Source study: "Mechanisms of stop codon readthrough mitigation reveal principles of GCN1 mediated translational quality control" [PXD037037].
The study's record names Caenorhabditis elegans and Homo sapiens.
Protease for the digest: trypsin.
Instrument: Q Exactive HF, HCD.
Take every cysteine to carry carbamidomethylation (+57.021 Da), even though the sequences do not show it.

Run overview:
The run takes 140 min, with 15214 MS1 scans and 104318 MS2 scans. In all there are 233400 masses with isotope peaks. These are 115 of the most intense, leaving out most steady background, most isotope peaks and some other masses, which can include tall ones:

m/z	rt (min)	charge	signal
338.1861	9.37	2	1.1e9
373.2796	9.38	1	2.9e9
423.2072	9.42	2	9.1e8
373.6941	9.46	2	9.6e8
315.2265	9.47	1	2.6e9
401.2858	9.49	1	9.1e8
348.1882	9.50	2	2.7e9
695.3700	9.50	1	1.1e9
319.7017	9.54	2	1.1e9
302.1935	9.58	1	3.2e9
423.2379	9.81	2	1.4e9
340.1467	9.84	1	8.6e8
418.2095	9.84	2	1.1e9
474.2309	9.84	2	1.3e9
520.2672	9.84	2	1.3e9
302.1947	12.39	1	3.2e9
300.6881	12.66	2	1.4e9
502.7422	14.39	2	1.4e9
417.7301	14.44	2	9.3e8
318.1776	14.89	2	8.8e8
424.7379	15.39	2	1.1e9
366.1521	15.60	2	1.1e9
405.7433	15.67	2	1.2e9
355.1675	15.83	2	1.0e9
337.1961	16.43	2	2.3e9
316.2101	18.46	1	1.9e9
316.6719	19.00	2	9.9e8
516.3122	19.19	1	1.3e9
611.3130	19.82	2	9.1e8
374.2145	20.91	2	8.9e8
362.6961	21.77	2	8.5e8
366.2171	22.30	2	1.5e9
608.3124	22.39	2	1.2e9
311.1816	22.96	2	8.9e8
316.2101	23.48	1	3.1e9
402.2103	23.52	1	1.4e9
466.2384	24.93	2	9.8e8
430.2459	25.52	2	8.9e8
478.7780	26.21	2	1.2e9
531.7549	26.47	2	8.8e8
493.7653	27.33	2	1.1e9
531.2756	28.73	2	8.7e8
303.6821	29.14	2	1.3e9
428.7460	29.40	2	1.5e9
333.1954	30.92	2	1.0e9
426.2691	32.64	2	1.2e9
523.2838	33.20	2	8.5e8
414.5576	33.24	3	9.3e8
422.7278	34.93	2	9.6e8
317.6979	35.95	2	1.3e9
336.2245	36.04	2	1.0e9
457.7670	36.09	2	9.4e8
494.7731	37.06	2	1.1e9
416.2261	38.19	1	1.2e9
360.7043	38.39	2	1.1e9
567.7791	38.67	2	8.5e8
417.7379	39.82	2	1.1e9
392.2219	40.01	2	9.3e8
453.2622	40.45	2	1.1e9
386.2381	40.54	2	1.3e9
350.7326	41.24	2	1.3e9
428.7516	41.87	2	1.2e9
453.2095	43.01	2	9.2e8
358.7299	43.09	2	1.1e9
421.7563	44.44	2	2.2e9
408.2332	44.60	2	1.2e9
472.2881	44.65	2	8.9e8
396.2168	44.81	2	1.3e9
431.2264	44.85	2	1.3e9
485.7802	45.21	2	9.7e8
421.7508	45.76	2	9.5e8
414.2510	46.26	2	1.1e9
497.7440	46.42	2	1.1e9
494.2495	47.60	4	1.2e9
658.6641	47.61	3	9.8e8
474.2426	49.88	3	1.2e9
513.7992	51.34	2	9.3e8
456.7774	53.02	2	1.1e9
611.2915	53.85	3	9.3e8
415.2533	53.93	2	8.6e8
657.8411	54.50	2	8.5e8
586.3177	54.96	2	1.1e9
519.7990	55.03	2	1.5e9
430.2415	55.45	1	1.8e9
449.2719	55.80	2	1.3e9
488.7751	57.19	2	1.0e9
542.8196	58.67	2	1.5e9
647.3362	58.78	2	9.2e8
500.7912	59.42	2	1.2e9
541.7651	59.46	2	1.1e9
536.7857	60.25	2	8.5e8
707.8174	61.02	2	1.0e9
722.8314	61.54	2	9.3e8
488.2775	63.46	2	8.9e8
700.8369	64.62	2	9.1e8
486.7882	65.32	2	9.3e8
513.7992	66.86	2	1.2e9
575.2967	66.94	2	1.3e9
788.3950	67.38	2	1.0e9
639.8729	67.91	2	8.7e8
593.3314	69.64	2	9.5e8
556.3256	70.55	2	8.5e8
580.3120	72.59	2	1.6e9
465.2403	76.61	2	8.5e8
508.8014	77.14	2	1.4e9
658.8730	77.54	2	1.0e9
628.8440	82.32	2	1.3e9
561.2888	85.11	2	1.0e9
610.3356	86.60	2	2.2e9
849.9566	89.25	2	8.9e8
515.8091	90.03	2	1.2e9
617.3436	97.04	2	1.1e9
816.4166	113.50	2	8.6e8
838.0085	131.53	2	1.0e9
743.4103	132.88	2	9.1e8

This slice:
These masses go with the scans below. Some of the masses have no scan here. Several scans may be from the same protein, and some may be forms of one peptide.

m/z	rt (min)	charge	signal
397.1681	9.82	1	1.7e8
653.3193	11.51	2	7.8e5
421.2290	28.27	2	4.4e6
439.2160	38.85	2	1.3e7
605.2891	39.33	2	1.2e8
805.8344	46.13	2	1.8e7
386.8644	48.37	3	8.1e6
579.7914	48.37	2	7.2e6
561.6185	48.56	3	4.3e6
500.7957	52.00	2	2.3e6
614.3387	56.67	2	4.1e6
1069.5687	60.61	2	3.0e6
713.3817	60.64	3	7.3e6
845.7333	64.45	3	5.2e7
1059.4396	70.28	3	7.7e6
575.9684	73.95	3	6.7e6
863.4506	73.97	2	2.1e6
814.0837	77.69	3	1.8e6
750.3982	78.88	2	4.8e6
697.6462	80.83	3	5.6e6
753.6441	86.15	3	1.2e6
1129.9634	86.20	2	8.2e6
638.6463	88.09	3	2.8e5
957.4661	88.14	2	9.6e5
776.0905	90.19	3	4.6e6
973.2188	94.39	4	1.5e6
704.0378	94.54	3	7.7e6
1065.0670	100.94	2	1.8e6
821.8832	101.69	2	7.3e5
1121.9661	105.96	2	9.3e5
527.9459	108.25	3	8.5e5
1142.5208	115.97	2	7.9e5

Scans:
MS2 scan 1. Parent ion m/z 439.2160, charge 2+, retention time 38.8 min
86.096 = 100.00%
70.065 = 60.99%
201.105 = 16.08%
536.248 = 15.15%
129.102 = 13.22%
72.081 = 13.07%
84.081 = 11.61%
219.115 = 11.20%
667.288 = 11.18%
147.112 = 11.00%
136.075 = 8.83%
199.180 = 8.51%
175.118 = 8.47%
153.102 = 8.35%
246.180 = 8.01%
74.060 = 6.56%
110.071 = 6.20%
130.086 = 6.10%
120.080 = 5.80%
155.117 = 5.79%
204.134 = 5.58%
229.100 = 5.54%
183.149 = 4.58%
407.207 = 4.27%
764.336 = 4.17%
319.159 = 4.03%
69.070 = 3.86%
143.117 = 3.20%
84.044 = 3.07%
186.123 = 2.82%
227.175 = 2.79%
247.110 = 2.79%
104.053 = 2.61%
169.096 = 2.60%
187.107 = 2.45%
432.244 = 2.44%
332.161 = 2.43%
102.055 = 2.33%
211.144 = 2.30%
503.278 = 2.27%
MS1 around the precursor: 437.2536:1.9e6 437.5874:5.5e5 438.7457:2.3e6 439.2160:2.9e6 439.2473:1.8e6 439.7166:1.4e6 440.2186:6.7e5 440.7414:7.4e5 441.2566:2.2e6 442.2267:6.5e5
Peptide: IPMEMTR - very high, 99%
Peak annotations: y1 (175.12), y3 (407.21), y4 (536.25), y5 (667.29), y6 (764.34), b2 (211.14), a2 (183.15), int PM-CO (201.11), int PM (229.10), imm. P (70.07), imm. T (74.06), imm. E-H2O (84.04), imm. L/I (86.10), imm. E (102.06), imm. M (104.05)

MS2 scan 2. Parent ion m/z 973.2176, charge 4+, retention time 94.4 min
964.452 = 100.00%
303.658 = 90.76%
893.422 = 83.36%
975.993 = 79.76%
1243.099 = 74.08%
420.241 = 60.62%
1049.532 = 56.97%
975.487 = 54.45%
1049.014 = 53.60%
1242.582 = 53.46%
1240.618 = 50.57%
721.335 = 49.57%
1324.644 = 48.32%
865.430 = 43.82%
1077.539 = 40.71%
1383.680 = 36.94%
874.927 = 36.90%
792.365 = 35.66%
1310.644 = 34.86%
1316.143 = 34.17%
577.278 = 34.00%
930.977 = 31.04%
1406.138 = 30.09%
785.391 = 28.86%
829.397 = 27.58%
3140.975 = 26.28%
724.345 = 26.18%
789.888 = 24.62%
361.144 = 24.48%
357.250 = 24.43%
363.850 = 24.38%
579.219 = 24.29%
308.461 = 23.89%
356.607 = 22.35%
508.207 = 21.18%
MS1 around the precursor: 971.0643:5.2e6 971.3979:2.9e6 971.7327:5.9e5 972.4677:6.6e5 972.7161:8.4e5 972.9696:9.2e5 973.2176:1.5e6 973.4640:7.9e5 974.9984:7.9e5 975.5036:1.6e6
Peptide: ERTNVANFPGHSGPITSIAFSEN(deam)GYYLATAADDSSVK as its M+2 isotope - low, 45%; or ERTNVANFPGHSGPITSIAFSENGYYLATAADDSSVK as its M+3 isotope - low, 40%
Peak annotations under the best match: y4 (420.24), y7 (721.34), y8 (792.37), y9 (893.42), y10 (964.45), y11 (1077.54), y12 (1240.62), b7 (785.39), b12 (1310.64), b19^2 (975.49), b20^2 (1049.01), b24^2 (1243.10), b25^2 (1324.64), b26^2 (1406.14), b14-NH3^2 (724.35), b17-NH3^2 (874.93), b18-H2O^2 (930.98), b19^2 iso1 (975.99)

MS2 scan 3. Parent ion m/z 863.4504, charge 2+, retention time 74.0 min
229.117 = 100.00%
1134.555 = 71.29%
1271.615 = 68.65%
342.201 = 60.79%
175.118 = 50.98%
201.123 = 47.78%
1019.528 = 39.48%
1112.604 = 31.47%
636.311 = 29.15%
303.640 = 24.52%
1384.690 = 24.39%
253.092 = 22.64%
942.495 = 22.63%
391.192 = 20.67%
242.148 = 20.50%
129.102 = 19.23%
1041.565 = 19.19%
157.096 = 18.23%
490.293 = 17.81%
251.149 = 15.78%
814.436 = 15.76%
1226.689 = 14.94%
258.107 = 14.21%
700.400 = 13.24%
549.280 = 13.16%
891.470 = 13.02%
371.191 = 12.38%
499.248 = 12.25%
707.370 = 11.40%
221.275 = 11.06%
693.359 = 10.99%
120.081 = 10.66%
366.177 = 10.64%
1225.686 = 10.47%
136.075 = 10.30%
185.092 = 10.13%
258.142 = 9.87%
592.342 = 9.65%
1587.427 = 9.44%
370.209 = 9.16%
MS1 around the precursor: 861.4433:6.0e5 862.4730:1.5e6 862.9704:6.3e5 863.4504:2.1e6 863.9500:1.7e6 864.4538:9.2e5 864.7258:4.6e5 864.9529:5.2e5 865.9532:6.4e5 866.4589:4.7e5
Peptide: DLLLHDQCQITTLR - very high, 99%
Peak annotations: y1 (175.12), y4 (490.29), y7 (891.47), y8 (1019.53), y9 (1134.56), y10 (1271.62), y10^2 (636.31), y11 (1384.69), b2 (229.12), b3 (342.20), b5 (592.34), b6 (707.37), a2 (201.12), int QI (242.15), int LH (251.15), int HD (253.09), int LHD (366.18)

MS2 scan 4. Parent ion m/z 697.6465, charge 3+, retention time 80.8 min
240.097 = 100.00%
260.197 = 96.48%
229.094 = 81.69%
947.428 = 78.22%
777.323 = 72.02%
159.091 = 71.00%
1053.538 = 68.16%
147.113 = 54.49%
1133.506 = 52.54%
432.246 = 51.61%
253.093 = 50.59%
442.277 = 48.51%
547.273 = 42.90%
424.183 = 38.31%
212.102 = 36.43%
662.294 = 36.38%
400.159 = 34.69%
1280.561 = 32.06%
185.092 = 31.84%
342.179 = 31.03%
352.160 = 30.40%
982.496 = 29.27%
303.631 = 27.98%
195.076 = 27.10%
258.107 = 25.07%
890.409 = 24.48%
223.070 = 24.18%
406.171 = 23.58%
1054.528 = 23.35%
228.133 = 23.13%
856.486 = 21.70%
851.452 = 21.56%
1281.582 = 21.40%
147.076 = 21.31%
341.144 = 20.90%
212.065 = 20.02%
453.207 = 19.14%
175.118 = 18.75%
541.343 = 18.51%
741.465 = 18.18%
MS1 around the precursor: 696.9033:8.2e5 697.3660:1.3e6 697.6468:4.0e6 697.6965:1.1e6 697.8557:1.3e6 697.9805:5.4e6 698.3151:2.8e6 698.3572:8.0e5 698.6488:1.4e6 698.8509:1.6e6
Peptide: EQTTVDHFWGLDDDGDLK - very high, 99%
Peak annotations: y1 (147.11), y2 (260.20), y4 (432.25), y5 (547.27), y6 (662.29), y7 (777.32), y8 (890.41), y9 (947.43), y10 (1133.51), y11 (1280.56), b2 (258.11), b2-H2O (240.10), b3-H2O (341.14), int DH (253.09), int VDH (352.16), int DHF (400.16), int TVDH (453.21), imm. W (159.09)

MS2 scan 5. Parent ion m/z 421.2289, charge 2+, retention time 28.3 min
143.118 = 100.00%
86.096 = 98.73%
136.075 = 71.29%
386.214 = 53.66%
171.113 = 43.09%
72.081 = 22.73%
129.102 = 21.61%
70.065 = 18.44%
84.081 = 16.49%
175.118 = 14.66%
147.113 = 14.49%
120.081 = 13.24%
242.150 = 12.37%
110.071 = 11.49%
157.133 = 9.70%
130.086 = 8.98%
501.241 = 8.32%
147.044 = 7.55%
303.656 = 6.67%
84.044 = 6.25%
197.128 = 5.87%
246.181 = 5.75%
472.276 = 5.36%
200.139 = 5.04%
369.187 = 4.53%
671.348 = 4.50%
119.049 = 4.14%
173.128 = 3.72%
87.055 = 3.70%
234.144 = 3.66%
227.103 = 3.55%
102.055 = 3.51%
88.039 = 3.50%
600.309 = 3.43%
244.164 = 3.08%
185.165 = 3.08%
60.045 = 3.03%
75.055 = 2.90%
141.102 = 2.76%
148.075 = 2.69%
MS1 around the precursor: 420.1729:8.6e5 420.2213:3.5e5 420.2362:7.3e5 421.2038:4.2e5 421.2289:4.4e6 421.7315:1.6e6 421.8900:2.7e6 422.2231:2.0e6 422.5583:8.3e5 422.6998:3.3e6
Peptide: GLAVDPNR - very high, 98%
Peak annotations: y1 (175.12), y3 (386.21), y4 (501.24), y5 (600.31), y6 (671.35), b2 (171.11), b3 (242.15), y3-NH3 (369.19), a2 (143.12), imm. P (70.07), imm. V (72.08), imm. L/I (86.10), imm. N (87.06), imm. D (88.04)

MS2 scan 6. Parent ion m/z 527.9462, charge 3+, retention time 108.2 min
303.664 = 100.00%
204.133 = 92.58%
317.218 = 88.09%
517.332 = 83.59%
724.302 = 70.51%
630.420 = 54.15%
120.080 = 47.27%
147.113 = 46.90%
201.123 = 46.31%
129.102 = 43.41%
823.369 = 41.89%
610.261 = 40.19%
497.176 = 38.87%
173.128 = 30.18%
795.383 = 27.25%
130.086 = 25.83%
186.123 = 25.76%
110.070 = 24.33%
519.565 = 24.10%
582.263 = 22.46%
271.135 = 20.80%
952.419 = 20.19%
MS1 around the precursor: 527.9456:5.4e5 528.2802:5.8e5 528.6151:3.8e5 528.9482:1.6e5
Peptide: DFN(-nh3)HINVELSLLGK - moderate, 70%
Peak annotations: y1 (147.11), y2 (204.13), y3 (317.22), y5 (517.33), y6 (630.42), b4 (497.18), b5 (610.26), b6 (724.30), b7 (823.37), b8 (952.42), y1-H2O (129.10), y1-NH3 (130.09), y2-H2O (186.12), a5 (582.26), int LS-CO (173.13), int LS (201.12), imm. H (110.07), imm. F (120.08)

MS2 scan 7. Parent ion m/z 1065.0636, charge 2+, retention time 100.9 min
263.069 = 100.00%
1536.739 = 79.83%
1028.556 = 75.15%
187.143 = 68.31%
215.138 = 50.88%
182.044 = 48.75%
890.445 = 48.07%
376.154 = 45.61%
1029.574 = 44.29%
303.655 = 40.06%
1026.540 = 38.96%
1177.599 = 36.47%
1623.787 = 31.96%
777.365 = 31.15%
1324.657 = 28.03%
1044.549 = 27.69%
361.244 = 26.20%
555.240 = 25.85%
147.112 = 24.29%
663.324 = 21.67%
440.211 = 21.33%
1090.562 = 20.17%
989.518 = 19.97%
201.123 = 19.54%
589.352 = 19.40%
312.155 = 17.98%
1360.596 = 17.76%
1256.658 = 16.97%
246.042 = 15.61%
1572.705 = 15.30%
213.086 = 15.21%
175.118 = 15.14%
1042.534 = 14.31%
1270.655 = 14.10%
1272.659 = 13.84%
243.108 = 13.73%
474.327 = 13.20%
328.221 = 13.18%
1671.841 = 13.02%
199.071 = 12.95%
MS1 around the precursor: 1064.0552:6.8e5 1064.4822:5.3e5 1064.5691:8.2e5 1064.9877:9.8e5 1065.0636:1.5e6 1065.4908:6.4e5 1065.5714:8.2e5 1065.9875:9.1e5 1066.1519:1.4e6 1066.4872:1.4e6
Peptide: unidentified

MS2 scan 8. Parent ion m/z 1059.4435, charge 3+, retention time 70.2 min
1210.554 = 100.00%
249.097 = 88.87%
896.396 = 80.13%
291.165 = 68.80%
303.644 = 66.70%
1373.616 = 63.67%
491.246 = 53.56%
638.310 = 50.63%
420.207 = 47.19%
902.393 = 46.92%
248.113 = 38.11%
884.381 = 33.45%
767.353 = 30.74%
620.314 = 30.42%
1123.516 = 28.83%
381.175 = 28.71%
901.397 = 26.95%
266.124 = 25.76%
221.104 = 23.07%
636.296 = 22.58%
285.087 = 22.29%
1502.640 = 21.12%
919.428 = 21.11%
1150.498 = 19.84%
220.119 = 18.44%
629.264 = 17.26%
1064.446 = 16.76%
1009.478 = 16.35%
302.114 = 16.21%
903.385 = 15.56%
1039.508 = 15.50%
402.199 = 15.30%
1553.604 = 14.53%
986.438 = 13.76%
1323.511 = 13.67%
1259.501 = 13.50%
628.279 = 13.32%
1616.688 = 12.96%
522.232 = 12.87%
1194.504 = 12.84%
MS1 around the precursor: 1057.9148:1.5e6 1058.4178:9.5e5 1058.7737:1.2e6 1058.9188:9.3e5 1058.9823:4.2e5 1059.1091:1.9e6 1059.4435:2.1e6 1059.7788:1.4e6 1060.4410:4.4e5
Peptide: unidentified

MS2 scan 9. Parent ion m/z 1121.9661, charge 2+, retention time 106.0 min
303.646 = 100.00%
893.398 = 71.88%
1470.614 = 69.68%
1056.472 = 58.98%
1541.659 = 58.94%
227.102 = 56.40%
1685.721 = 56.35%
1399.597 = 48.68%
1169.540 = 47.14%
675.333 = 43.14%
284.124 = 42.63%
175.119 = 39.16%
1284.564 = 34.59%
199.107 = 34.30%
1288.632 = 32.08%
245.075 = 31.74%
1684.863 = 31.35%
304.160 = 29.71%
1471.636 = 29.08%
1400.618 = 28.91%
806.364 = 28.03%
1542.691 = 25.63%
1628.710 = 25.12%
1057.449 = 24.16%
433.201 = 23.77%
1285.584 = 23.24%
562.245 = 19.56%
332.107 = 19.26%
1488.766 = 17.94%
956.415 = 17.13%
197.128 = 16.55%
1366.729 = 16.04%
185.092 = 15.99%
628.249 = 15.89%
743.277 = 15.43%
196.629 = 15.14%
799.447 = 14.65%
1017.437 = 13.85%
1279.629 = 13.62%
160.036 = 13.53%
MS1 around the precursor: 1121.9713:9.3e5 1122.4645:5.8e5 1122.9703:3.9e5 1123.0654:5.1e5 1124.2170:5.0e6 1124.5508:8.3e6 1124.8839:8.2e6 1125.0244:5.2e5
Peptide: DESPEGSAADDLYSMLEEER - very high, 99%
Peak annotations: y1 (175.12), y2 (304.16), y3 (433.20), y4 (562.25), y5 (675.33), y6 (806.36), y7 (893.40), y8 (1056.47), y9 (1169.54), y10 (1284.56), y11 (1399.60), y12 (1470.61), y13 (1541.66), y14 (1628.71), y15 (1685.72), y17^2 (956.42), b2 (245.08), b3 (332.11), int SP (185.09), int PE-CO (199.11), int PE (227.10), int PEG (284.12)

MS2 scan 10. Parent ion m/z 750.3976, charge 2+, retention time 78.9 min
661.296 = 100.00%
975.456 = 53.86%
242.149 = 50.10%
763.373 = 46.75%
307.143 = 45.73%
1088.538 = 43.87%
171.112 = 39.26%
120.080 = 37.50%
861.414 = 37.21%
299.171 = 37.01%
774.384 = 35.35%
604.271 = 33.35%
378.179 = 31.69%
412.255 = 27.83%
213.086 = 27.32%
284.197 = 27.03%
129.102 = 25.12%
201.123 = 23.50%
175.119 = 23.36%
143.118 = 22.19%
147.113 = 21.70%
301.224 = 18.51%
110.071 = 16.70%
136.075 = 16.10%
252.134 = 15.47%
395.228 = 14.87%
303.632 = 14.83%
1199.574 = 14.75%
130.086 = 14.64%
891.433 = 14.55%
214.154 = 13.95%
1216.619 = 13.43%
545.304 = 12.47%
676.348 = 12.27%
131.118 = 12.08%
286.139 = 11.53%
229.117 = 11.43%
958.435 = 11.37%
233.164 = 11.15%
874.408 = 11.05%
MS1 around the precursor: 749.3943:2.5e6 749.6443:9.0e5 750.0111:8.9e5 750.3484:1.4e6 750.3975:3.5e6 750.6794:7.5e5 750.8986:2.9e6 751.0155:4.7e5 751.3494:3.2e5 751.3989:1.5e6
Peptide: LGLQLNSLGPEACK - very high, 99%
Peak annotations: y1 (147.11), y2 (307.14), y3 (378.18), y5 (604.27), y6 (661.30), y7 (774.38), y8 (861.41), y9 (975.46), y10 (1088.54), b2 (171.11), b3 (284.20), b4 (412.26), y1-H2O (129.10), y1-NH3 (130.09), y9-NH3 (958.44), y11-NH3 (1199.57), b4-NH3 (395.23), a2 (143.12), int SL (201.12), int LQ-CO (214.15), int LQ (242.15), int GLQ (299.17)

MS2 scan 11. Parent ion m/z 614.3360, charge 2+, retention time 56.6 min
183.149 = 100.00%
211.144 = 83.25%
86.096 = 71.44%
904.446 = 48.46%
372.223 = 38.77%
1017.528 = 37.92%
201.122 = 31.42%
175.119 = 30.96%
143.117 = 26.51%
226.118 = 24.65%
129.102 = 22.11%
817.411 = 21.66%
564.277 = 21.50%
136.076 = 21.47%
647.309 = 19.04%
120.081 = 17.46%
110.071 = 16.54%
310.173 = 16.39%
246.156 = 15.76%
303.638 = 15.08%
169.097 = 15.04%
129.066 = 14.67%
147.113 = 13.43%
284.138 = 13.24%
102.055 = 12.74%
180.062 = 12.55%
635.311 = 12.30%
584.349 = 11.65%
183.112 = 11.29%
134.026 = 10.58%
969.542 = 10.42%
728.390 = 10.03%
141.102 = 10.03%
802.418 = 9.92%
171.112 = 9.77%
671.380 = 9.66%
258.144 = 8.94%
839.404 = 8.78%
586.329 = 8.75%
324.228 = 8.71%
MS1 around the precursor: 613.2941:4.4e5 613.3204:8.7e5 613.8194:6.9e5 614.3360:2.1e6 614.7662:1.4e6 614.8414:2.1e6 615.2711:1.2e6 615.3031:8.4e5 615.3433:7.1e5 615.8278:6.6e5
Peptide: PLLSGISNAEAR - very high, 99%
Peak annotations: y1 (175.12), y2 (246.16), y6 (647.31), y8 (817.41), y9 (904.45), y10 (1017.53), b2 (211.14), b3 (324.23), a2 (183.15), int GI-CO (143.12), int GI (171.11), int LS-H2O (183.11), int LS (201.12), int LSG (258.14), imm. L/I (86.10), imm. E (102.06)

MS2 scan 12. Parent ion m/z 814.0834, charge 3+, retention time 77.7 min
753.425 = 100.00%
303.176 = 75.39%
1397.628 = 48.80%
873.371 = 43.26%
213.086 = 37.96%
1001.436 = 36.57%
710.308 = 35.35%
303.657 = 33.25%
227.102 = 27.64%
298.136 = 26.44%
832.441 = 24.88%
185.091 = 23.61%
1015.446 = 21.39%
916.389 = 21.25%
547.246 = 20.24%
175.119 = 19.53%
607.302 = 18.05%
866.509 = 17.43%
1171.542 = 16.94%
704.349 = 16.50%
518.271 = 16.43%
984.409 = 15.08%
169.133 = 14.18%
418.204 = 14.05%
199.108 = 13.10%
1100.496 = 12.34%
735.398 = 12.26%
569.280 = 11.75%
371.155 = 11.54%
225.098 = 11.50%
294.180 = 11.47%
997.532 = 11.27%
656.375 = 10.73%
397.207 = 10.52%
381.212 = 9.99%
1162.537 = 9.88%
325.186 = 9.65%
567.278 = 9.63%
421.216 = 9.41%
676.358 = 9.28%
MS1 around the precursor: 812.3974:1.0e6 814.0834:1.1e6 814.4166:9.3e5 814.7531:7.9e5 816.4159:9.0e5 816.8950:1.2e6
Peptide: RAACQEAQ(deam)VFGNQLIPPNAQVK - low, 40%; or RAACQ(deam)EAQVFGNQLIPPNAQVK - very low, 35%; or R(cit)AACQEAQVFGNQLIPPNAQVK - very low, 10%
Peak annotations under the best match: y6 (656.38), y7 (753.43), y8 (866.51), b8 (916.39), b9 (1015.45), b10 (1162.54)

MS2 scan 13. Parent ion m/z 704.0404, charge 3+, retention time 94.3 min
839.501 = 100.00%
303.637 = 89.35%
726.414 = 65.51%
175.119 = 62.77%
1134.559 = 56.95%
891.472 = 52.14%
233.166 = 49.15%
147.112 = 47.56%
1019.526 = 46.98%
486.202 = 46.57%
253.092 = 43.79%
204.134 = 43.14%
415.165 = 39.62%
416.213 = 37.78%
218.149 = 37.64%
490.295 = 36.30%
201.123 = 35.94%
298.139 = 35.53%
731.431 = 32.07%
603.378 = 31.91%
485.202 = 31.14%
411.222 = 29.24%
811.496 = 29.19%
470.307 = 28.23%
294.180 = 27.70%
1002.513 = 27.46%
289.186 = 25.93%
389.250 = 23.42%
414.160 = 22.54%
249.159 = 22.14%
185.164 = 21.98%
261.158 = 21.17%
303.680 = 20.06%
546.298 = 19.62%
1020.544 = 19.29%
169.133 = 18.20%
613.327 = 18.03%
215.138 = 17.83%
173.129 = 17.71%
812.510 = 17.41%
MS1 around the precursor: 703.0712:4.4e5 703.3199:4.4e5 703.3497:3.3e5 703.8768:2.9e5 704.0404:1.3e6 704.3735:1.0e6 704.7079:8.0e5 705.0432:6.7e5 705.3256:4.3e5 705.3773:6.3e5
Against scan 3, the neutral mass is about 384.21 Da heavier. The peaks in common include that scan's y1, y4, y7, y8 and y9. Moved by the same mass: scan 3's b2 to 613.33 (b5 here), b3 to 726.41 (b6 here).
Peptide: DLRDLLLHDQCQITTLR - very high, 99%
Peak annotations: y1 (175.12), y3 (389.25), y4 (490.30), y5 (603.38), y6 (731.43), y7 (891.47), y8 (1019.53), y9 (1134.56), b5 (613.33), b6 (726.41), b7 (839.50), b9^2 (546.30), y8-NH3 (1002.51), a2 (201.12), int IT (215.14), int HD (253.09)

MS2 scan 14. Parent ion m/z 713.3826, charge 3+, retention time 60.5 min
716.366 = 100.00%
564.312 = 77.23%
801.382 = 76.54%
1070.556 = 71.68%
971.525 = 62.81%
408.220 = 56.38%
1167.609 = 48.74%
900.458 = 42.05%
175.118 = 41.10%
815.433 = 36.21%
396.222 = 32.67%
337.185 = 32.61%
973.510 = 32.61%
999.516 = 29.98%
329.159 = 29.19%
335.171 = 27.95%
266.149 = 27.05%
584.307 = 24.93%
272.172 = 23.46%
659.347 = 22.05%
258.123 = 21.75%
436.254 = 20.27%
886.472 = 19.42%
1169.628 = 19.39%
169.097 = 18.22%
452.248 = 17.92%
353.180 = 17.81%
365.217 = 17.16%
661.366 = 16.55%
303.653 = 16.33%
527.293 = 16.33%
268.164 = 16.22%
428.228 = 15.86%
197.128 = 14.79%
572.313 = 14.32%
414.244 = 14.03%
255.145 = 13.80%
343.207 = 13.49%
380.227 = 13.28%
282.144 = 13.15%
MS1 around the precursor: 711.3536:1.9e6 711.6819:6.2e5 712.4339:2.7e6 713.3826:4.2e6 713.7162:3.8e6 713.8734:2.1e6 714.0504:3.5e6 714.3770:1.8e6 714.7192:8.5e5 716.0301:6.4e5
Peptide: PAPVAQPPAAAPPSAVGSSAAAPR - high, 90%
Peak annotations: y1 (175.12), y2 (272.17), y3 (343.21), y4 (414.24), y6 (572.31), y7 (659.35), y8 (716.37), y9 (815.43), y9^2 (408.22), y10 (886.47), y11 (973.51), y12 (1070.56), y13 (1167.61), y13^2 (584.31), b2 (169.10), b3 (266.15), b4 (365.22), b5 (436.25), b6 (564.31), b7 (661.37), b11 (971.53), y2-NH3 (255.15), int PV (197.13), int APV (268.16), int PPS (282.14), int PPAA (337.19), int APPS (353.18), int PVAQ (396.22), int PPSAV (452.25)

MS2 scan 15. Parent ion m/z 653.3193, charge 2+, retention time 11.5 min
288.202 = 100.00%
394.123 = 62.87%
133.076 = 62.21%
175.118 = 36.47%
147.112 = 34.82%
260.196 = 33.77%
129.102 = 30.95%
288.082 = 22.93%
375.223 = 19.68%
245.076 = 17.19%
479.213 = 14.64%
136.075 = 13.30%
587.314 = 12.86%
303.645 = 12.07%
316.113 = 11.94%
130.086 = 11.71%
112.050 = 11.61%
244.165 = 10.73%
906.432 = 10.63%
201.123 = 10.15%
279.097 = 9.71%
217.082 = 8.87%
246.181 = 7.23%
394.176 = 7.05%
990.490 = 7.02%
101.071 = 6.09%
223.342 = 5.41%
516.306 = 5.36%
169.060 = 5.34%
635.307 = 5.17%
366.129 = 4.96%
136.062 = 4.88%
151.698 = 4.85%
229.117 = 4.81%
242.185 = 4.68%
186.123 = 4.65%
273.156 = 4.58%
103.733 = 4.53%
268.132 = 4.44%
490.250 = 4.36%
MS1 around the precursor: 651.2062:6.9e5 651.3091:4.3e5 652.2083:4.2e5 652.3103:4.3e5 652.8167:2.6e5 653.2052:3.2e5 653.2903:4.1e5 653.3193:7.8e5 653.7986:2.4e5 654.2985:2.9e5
Peptide: unknown

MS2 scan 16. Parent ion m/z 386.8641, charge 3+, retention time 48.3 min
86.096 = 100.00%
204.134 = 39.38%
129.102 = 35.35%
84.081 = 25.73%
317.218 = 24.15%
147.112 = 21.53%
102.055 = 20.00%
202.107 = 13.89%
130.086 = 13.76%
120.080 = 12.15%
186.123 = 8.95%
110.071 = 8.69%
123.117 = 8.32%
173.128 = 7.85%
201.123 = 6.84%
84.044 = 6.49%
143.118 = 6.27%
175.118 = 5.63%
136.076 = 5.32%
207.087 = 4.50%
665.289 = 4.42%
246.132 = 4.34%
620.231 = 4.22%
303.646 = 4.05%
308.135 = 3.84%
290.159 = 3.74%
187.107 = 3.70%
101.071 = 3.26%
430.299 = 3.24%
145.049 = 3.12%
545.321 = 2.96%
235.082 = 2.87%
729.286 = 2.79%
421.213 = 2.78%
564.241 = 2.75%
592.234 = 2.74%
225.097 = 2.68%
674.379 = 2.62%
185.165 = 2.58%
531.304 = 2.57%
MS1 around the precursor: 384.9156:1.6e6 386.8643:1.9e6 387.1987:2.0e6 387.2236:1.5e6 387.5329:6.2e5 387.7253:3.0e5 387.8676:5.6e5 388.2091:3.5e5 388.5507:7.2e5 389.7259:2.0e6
Peptide: M(ox)SHLEDILGK - very high, 99%
Peak annotations: y1 (147.11), y2 (204.13), y3 (317.22), y4 (430.30), b6 (729.29), y1-H2O (129.10), y1-NH3 (130.09), y2-H2O (186.12), y2-NH3 (187.11), b3-CH4SO (308.14), b6-CH4SO (665.29), int SH-H2O (207.09), int SH (225.10), imm. E-H2O (84.04), imm. K-NH3 (84.08), imm. L/I (86.10), imm. E (102.06), imm. H (110.07)

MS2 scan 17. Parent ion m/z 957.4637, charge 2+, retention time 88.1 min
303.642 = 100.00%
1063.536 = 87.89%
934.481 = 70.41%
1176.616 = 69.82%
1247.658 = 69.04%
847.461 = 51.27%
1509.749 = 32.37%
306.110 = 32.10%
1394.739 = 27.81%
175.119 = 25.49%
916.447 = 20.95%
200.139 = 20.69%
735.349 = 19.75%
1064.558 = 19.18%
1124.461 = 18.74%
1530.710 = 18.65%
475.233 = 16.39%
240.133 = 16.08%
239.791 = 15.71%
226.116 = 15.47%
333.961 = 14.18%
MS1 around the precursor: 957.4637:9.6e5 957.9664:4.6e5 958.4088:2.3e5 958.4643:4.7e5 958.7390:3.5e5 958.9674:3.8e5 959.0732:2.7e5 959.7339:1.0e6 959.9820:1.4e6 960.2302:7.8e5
Peptide: TGM(ox)VDFALESGGGSILSTR - very high, 99%
Peak annotations: y1 (175.12), y9 (847.46), y10 (934.48), y11 (1063.54), y12 (1176.62), y13 (1247.66), y14 (1394.74), y15 (1509.75), b3 (306.11)

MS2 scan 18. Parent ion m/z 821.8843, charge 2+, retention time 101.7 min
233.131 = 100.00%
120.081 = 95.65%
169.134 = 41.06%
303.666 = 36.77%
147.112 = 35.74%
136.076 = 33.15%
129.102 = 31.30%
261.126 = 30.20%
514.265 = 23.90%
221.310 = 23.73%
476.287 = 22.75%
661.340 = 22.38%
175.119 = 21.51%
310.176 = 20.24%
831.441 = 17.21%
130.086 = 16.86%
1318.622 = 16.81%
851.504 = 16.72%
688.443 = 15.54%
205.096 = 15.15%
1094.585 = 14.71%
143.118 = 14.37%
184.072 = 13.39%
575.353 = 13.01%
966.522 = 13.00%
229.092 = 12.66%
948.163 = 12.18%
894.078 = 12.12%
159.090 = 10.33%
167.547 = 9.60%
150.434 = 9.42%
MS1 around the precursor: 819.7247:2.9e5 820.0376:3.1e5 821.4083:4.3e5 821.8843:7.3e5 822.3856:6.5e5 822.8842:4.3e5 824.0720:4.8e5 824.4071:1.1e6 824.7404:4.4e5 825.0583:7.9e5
Peptide: M(ox)IFQM(ox)EGLFGFYK - very high, 99%
Peak annotations: y1 (147.11), y2 (310.18), y4 (514.27), y5 (661.34), y7 (831.44), b2 (261.13), y1-H2O (129.10), y1-NH3 (130.09), a2 (233.13), int FG (205.10), imm. F (120.08), imm. Y (136.08)

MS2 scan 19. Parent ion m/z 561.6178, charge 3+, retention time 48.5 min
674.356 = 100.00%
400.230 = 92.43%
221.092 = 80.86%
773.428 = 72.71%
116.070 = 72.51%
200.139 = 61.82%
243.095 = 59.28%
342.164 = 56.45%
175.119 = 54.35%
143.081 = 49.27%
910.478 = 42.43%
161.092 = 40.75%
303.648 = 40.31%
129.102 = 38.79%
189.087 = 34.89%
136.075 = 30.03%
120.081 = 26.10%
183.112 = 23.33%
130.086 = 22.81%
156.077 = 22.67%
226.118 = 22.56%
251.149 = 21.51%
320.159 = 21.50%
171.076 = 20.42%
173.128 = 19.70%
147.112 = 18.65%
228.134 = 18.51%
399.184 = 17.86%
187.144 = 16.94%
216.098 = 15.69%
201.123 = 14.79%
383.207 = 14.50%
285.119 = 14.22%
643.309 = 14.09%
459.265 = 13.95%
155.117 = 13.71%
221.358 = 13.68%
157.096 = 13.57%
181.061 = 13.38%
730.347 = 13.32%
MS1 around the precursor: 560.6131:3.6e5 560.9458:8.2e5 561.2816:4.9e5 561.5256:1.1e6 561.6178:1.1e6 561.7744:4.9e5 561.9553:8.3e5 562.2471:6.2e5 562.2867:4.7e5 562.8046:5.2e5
Peptide: STNIEDLHVSQAVNR - high, 90%
Peak annotations: y1 (175.12), y4 (459.27), y6 (674.36), y7 (773.43), y8 (910.48), b2 (189.09), b2-H2O (171.08), b3-H2O (285.12), b4-NH3 (399.18), a2 (161.09)

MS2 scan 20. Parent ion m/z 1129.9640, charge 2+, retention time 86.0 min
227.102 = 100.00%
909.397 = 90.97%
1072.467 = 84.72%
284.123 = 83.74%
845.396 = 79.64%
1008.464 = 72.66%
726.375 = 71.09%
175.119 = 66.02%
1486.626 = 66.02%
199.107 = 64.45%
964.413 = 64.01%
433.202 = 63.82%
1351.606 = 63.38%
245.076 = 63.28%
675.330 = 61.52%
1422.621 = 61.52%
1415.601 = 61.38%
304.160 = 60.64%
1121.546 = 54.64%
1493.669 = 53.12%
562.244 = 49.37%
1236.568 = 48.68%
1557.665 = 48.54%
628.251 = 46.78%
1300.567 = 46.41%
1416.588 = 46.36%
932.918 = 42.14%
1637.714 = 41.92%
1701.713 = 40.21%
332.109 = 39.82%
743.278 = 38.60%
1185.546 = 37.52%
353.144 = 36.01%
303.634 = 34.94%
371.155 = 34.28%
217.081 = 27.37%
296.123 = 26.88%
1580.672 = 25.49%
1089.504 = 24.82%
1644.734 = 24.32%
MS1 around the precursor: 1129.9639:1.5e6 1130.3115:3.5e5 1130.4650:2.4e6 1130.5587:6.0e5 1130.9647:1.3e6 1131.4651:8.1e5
Against scan 9, the neutral mass is about 16.00 Da heavier. The peaks in common include scan 9's b2, b3, y1, y2, y3, y4 and y5. Moved by the same mass: that scan's y7 to 909.40, y8 to 1072.47, y9 to 1185.55, y10 to 1300.57, y11 to 1415.60.
Peptide: DESPEGSAADDLYSM(ox)LEEER - very high, 99%
Peak annotations: y1 (175.12), y2 (304.16), y3 (433.20), y4 (562.24), y5 (675.33), y7 (909.40), y8 (1072.47), y9 (1185.55), y10 (1300.57), y11 (1415.60), y12 (1486.63), y13 (1557.67), y15 (1701.71), y17^2 (964.41), b2 (245.08), b3 (332.11), y7-CH4SO (845.40), y8-CH4SO (1008.46), y9-CH4SO (1121.55), y10-CH4SO (1236.57), y11-CH4SO (1351.61), y13-CH4SO (1493.67), a2 (217.08), int PE-CO (199.11), int PE (227.10), int PEG (284.12), int SPEG (371.16)

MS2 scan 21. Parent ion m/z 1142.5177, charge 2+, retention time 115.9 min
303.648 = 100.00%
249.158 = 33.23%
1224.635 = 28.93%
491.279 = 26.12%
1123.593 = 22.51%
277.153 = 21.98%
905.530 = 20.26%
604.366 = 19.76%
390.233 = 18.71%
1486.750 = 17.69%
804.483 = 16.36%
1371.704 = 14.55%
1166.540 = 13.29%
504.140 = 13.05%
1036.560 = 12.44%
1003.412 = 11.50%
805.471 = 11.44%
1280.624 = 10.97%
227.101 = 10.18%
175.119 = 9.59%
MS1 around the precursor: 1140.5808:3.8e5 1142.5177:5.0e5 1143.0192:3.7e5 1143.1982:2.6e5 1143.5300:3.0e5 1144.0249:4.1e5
Peptide: YLDGM(ox)DSDFTSMTSLLTGSVK - very high, 99%
Peak annotations: y4 (390.23), y5 (491.28), y6 (604.37), y8 (804.48), y9 (905.53), y10 (1036.56), y11 (1123.59), y12 (1224.64), y13 (1371.70), y14 (1486.75), b2 (277.15), a2 (249.16)

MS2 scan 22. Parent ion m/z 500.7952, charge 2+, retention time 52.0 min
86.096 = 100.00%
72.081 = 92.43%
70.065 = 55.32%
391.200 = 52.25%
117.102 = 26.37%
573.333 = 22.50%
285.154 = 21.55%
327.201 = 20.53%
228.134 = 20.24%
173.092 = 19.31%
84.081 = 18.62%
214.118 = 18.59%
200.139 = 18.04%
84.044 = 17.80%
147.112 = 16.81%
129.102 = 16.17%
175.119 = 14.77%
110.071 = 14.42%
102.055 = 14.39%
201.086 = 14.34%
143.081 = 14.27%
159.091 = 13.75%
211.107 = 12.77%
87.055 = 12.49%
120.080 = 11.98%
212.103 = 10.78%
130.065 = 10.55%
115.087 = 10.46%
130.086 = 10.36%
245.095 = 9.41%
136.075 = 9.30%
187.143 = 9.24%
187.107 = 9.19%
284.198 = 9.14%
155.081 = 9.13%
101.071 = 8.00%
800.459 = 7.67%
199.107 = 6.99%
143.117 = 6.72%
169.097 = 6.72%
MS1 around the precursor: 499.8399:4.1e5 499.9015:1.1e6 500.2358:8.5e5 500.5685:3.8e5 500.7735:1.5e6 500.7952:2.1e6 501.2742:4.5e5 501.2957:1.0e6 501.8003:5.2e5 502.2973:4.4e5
Peptide: no confident match

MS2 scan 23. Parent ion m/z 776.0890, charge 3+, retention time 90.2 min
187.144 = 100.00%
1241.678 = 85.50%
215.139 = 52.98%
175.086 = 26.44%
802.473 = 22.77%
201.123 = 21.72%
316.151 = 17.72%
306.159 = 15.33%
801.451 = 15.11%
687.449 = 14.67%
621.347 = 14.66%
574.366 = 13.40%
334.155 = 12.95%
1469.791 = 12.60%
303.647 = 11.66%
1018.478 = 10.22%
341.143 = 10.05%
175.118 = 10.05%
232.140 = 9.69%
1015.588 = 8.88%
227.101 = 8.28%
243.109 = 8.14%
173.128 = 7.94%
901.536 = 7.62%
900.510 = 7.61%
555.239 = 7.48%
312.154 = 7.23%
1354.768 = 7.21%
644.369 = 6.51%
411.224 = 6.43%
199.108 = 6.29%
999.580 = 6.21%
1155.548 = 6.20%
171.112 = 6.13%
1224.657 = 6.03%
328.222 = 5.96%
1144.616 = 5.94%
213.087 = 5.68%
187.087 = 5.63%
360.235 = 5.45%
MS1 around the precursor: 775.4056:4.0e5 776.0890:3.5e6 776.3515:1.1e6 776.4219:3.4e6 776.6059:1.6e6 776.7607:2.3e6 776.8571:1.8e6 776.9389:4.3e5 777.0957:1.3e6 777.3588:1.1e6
Peptide: TILSNQTVDIPENVDITLKGR - very high, 99%
Peak annotations: y1 (175.12), y2 (232.14), y3 (360.24), y5 (574.37), y6 (687.45), y7 (802.47), y8 (901.54), y9 (1015.59), y11 (1241.68), y11^2 (621.35), y12 (1354.77), y13 (1469.79), b2 (215.14), b3 (328.22), y11-NH3 (1224.66), a2 (187.14), int LS-CO (173.13), int PE-CO (199.11), int LS (201.12), int PE (227.10), int NQ (243.11), int TVD (316.15), int PEN (341.14), int PENVD (555.24)

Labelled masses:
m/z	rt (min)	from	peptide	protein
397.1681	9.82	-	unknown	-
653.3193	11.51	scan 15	unknown	-
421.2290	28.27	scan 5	GLAVDPNR	NOP16
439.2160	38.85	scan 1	IPMEMTR	MRPL23
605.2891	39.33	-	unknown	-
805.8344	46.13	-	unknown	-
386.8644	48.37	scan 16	M(ox)SHLEDILGK	SUN1
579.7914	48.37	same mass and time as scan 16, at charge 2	M(ox)SHLEDILGK	SUN1
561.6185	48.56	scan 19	STNIEDLHVSQAVNR	CEP20
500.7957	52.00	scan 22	unknown	-
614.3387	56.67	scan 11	PLLSGISNAEAR	ADARB1
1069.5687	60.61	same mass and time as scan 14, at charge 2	PAPVAQPPAAAPPSAVGSSAAAPR	CHCHD2 (or a close relative)
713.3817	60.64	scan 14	PAPVAQPPAAAPPSAVGSSAAAPR	CHCHD2 (or a close relative)
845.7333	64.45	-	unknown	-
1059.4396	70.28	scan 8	unknown	-
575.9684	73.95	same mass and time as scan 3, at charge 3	DLLLHDQCQITTLR	NLRX1
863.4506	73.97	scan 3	DLLLHDQCQITTLR	NLRX1
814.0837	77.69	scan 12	RAACQEAQ(deam)VFGNQLIPPNAQVK (site uncertain)	AGK
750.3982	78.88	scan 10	LGLQLNSLGPEACK	NLRX1
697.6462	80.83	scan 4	EQTTVDHFWGLDDDGDLK	SUN1
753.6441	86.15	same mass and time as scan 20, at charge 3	DESPEGSAADDLYSM(ox)LEEER	MRPL23
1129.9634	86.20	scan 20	DESPEGSAADDLYSM(ox)LEEER	MRPL23
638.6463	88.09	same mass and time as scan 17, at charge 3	TGM(ox)VDFALESGGGSILSTR	SUN1
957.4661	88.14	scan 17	TGM(ox)VDFALESGGGSILSTR	SUN1
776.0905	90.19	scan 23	TILSNQTVDIPENVDITLKGR	RPL9
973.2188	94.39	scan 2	ERTNVANFPGHSGPITSIAFSEN(deam)GYYLATAADDSSVK as its M+2 isotope (uncertain)	PRPF19
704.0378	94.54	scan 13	DLRDLLLHDQCQITTLR	NLRX1
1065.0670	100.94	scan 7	unknown	-
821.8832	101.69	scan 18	M(ox)IFQM(ox)EGLFGFYK	SLC25A21
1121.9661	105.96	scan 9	DESPEGSAADDLYSMLEEER	MRPL23
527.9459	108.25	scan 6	DFN(-nh3)HINVELSLLGK (uncertain)	RPL9, if the peptide is right
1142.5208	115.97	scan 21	YLDGM(ox)DSDFTSMTSLLTGSVK	BET1L

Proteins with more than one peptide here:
- Scans 1, 9 and 20: 2 peptides of Large ribosomal subunit protein uL23m (MRPL23, Q16540, Homo sapiens). These scans cover residues 44-50 and 115-134 of its 153 residues.
- Scans 3, 10 and 13: 3 peptides of NLR family member X1 (NLRX1, Q86UT6, Homo sapiens). These scans cover residues 755-785 of its 975 residues.
- Scans 4, 16 and 17: 3 peptides of SUN domain-containing protein 1 (SUN1, O94901, Homo sapiens). These scans cover residues 142-159, 435-444 and 611-629 of its 785 residues.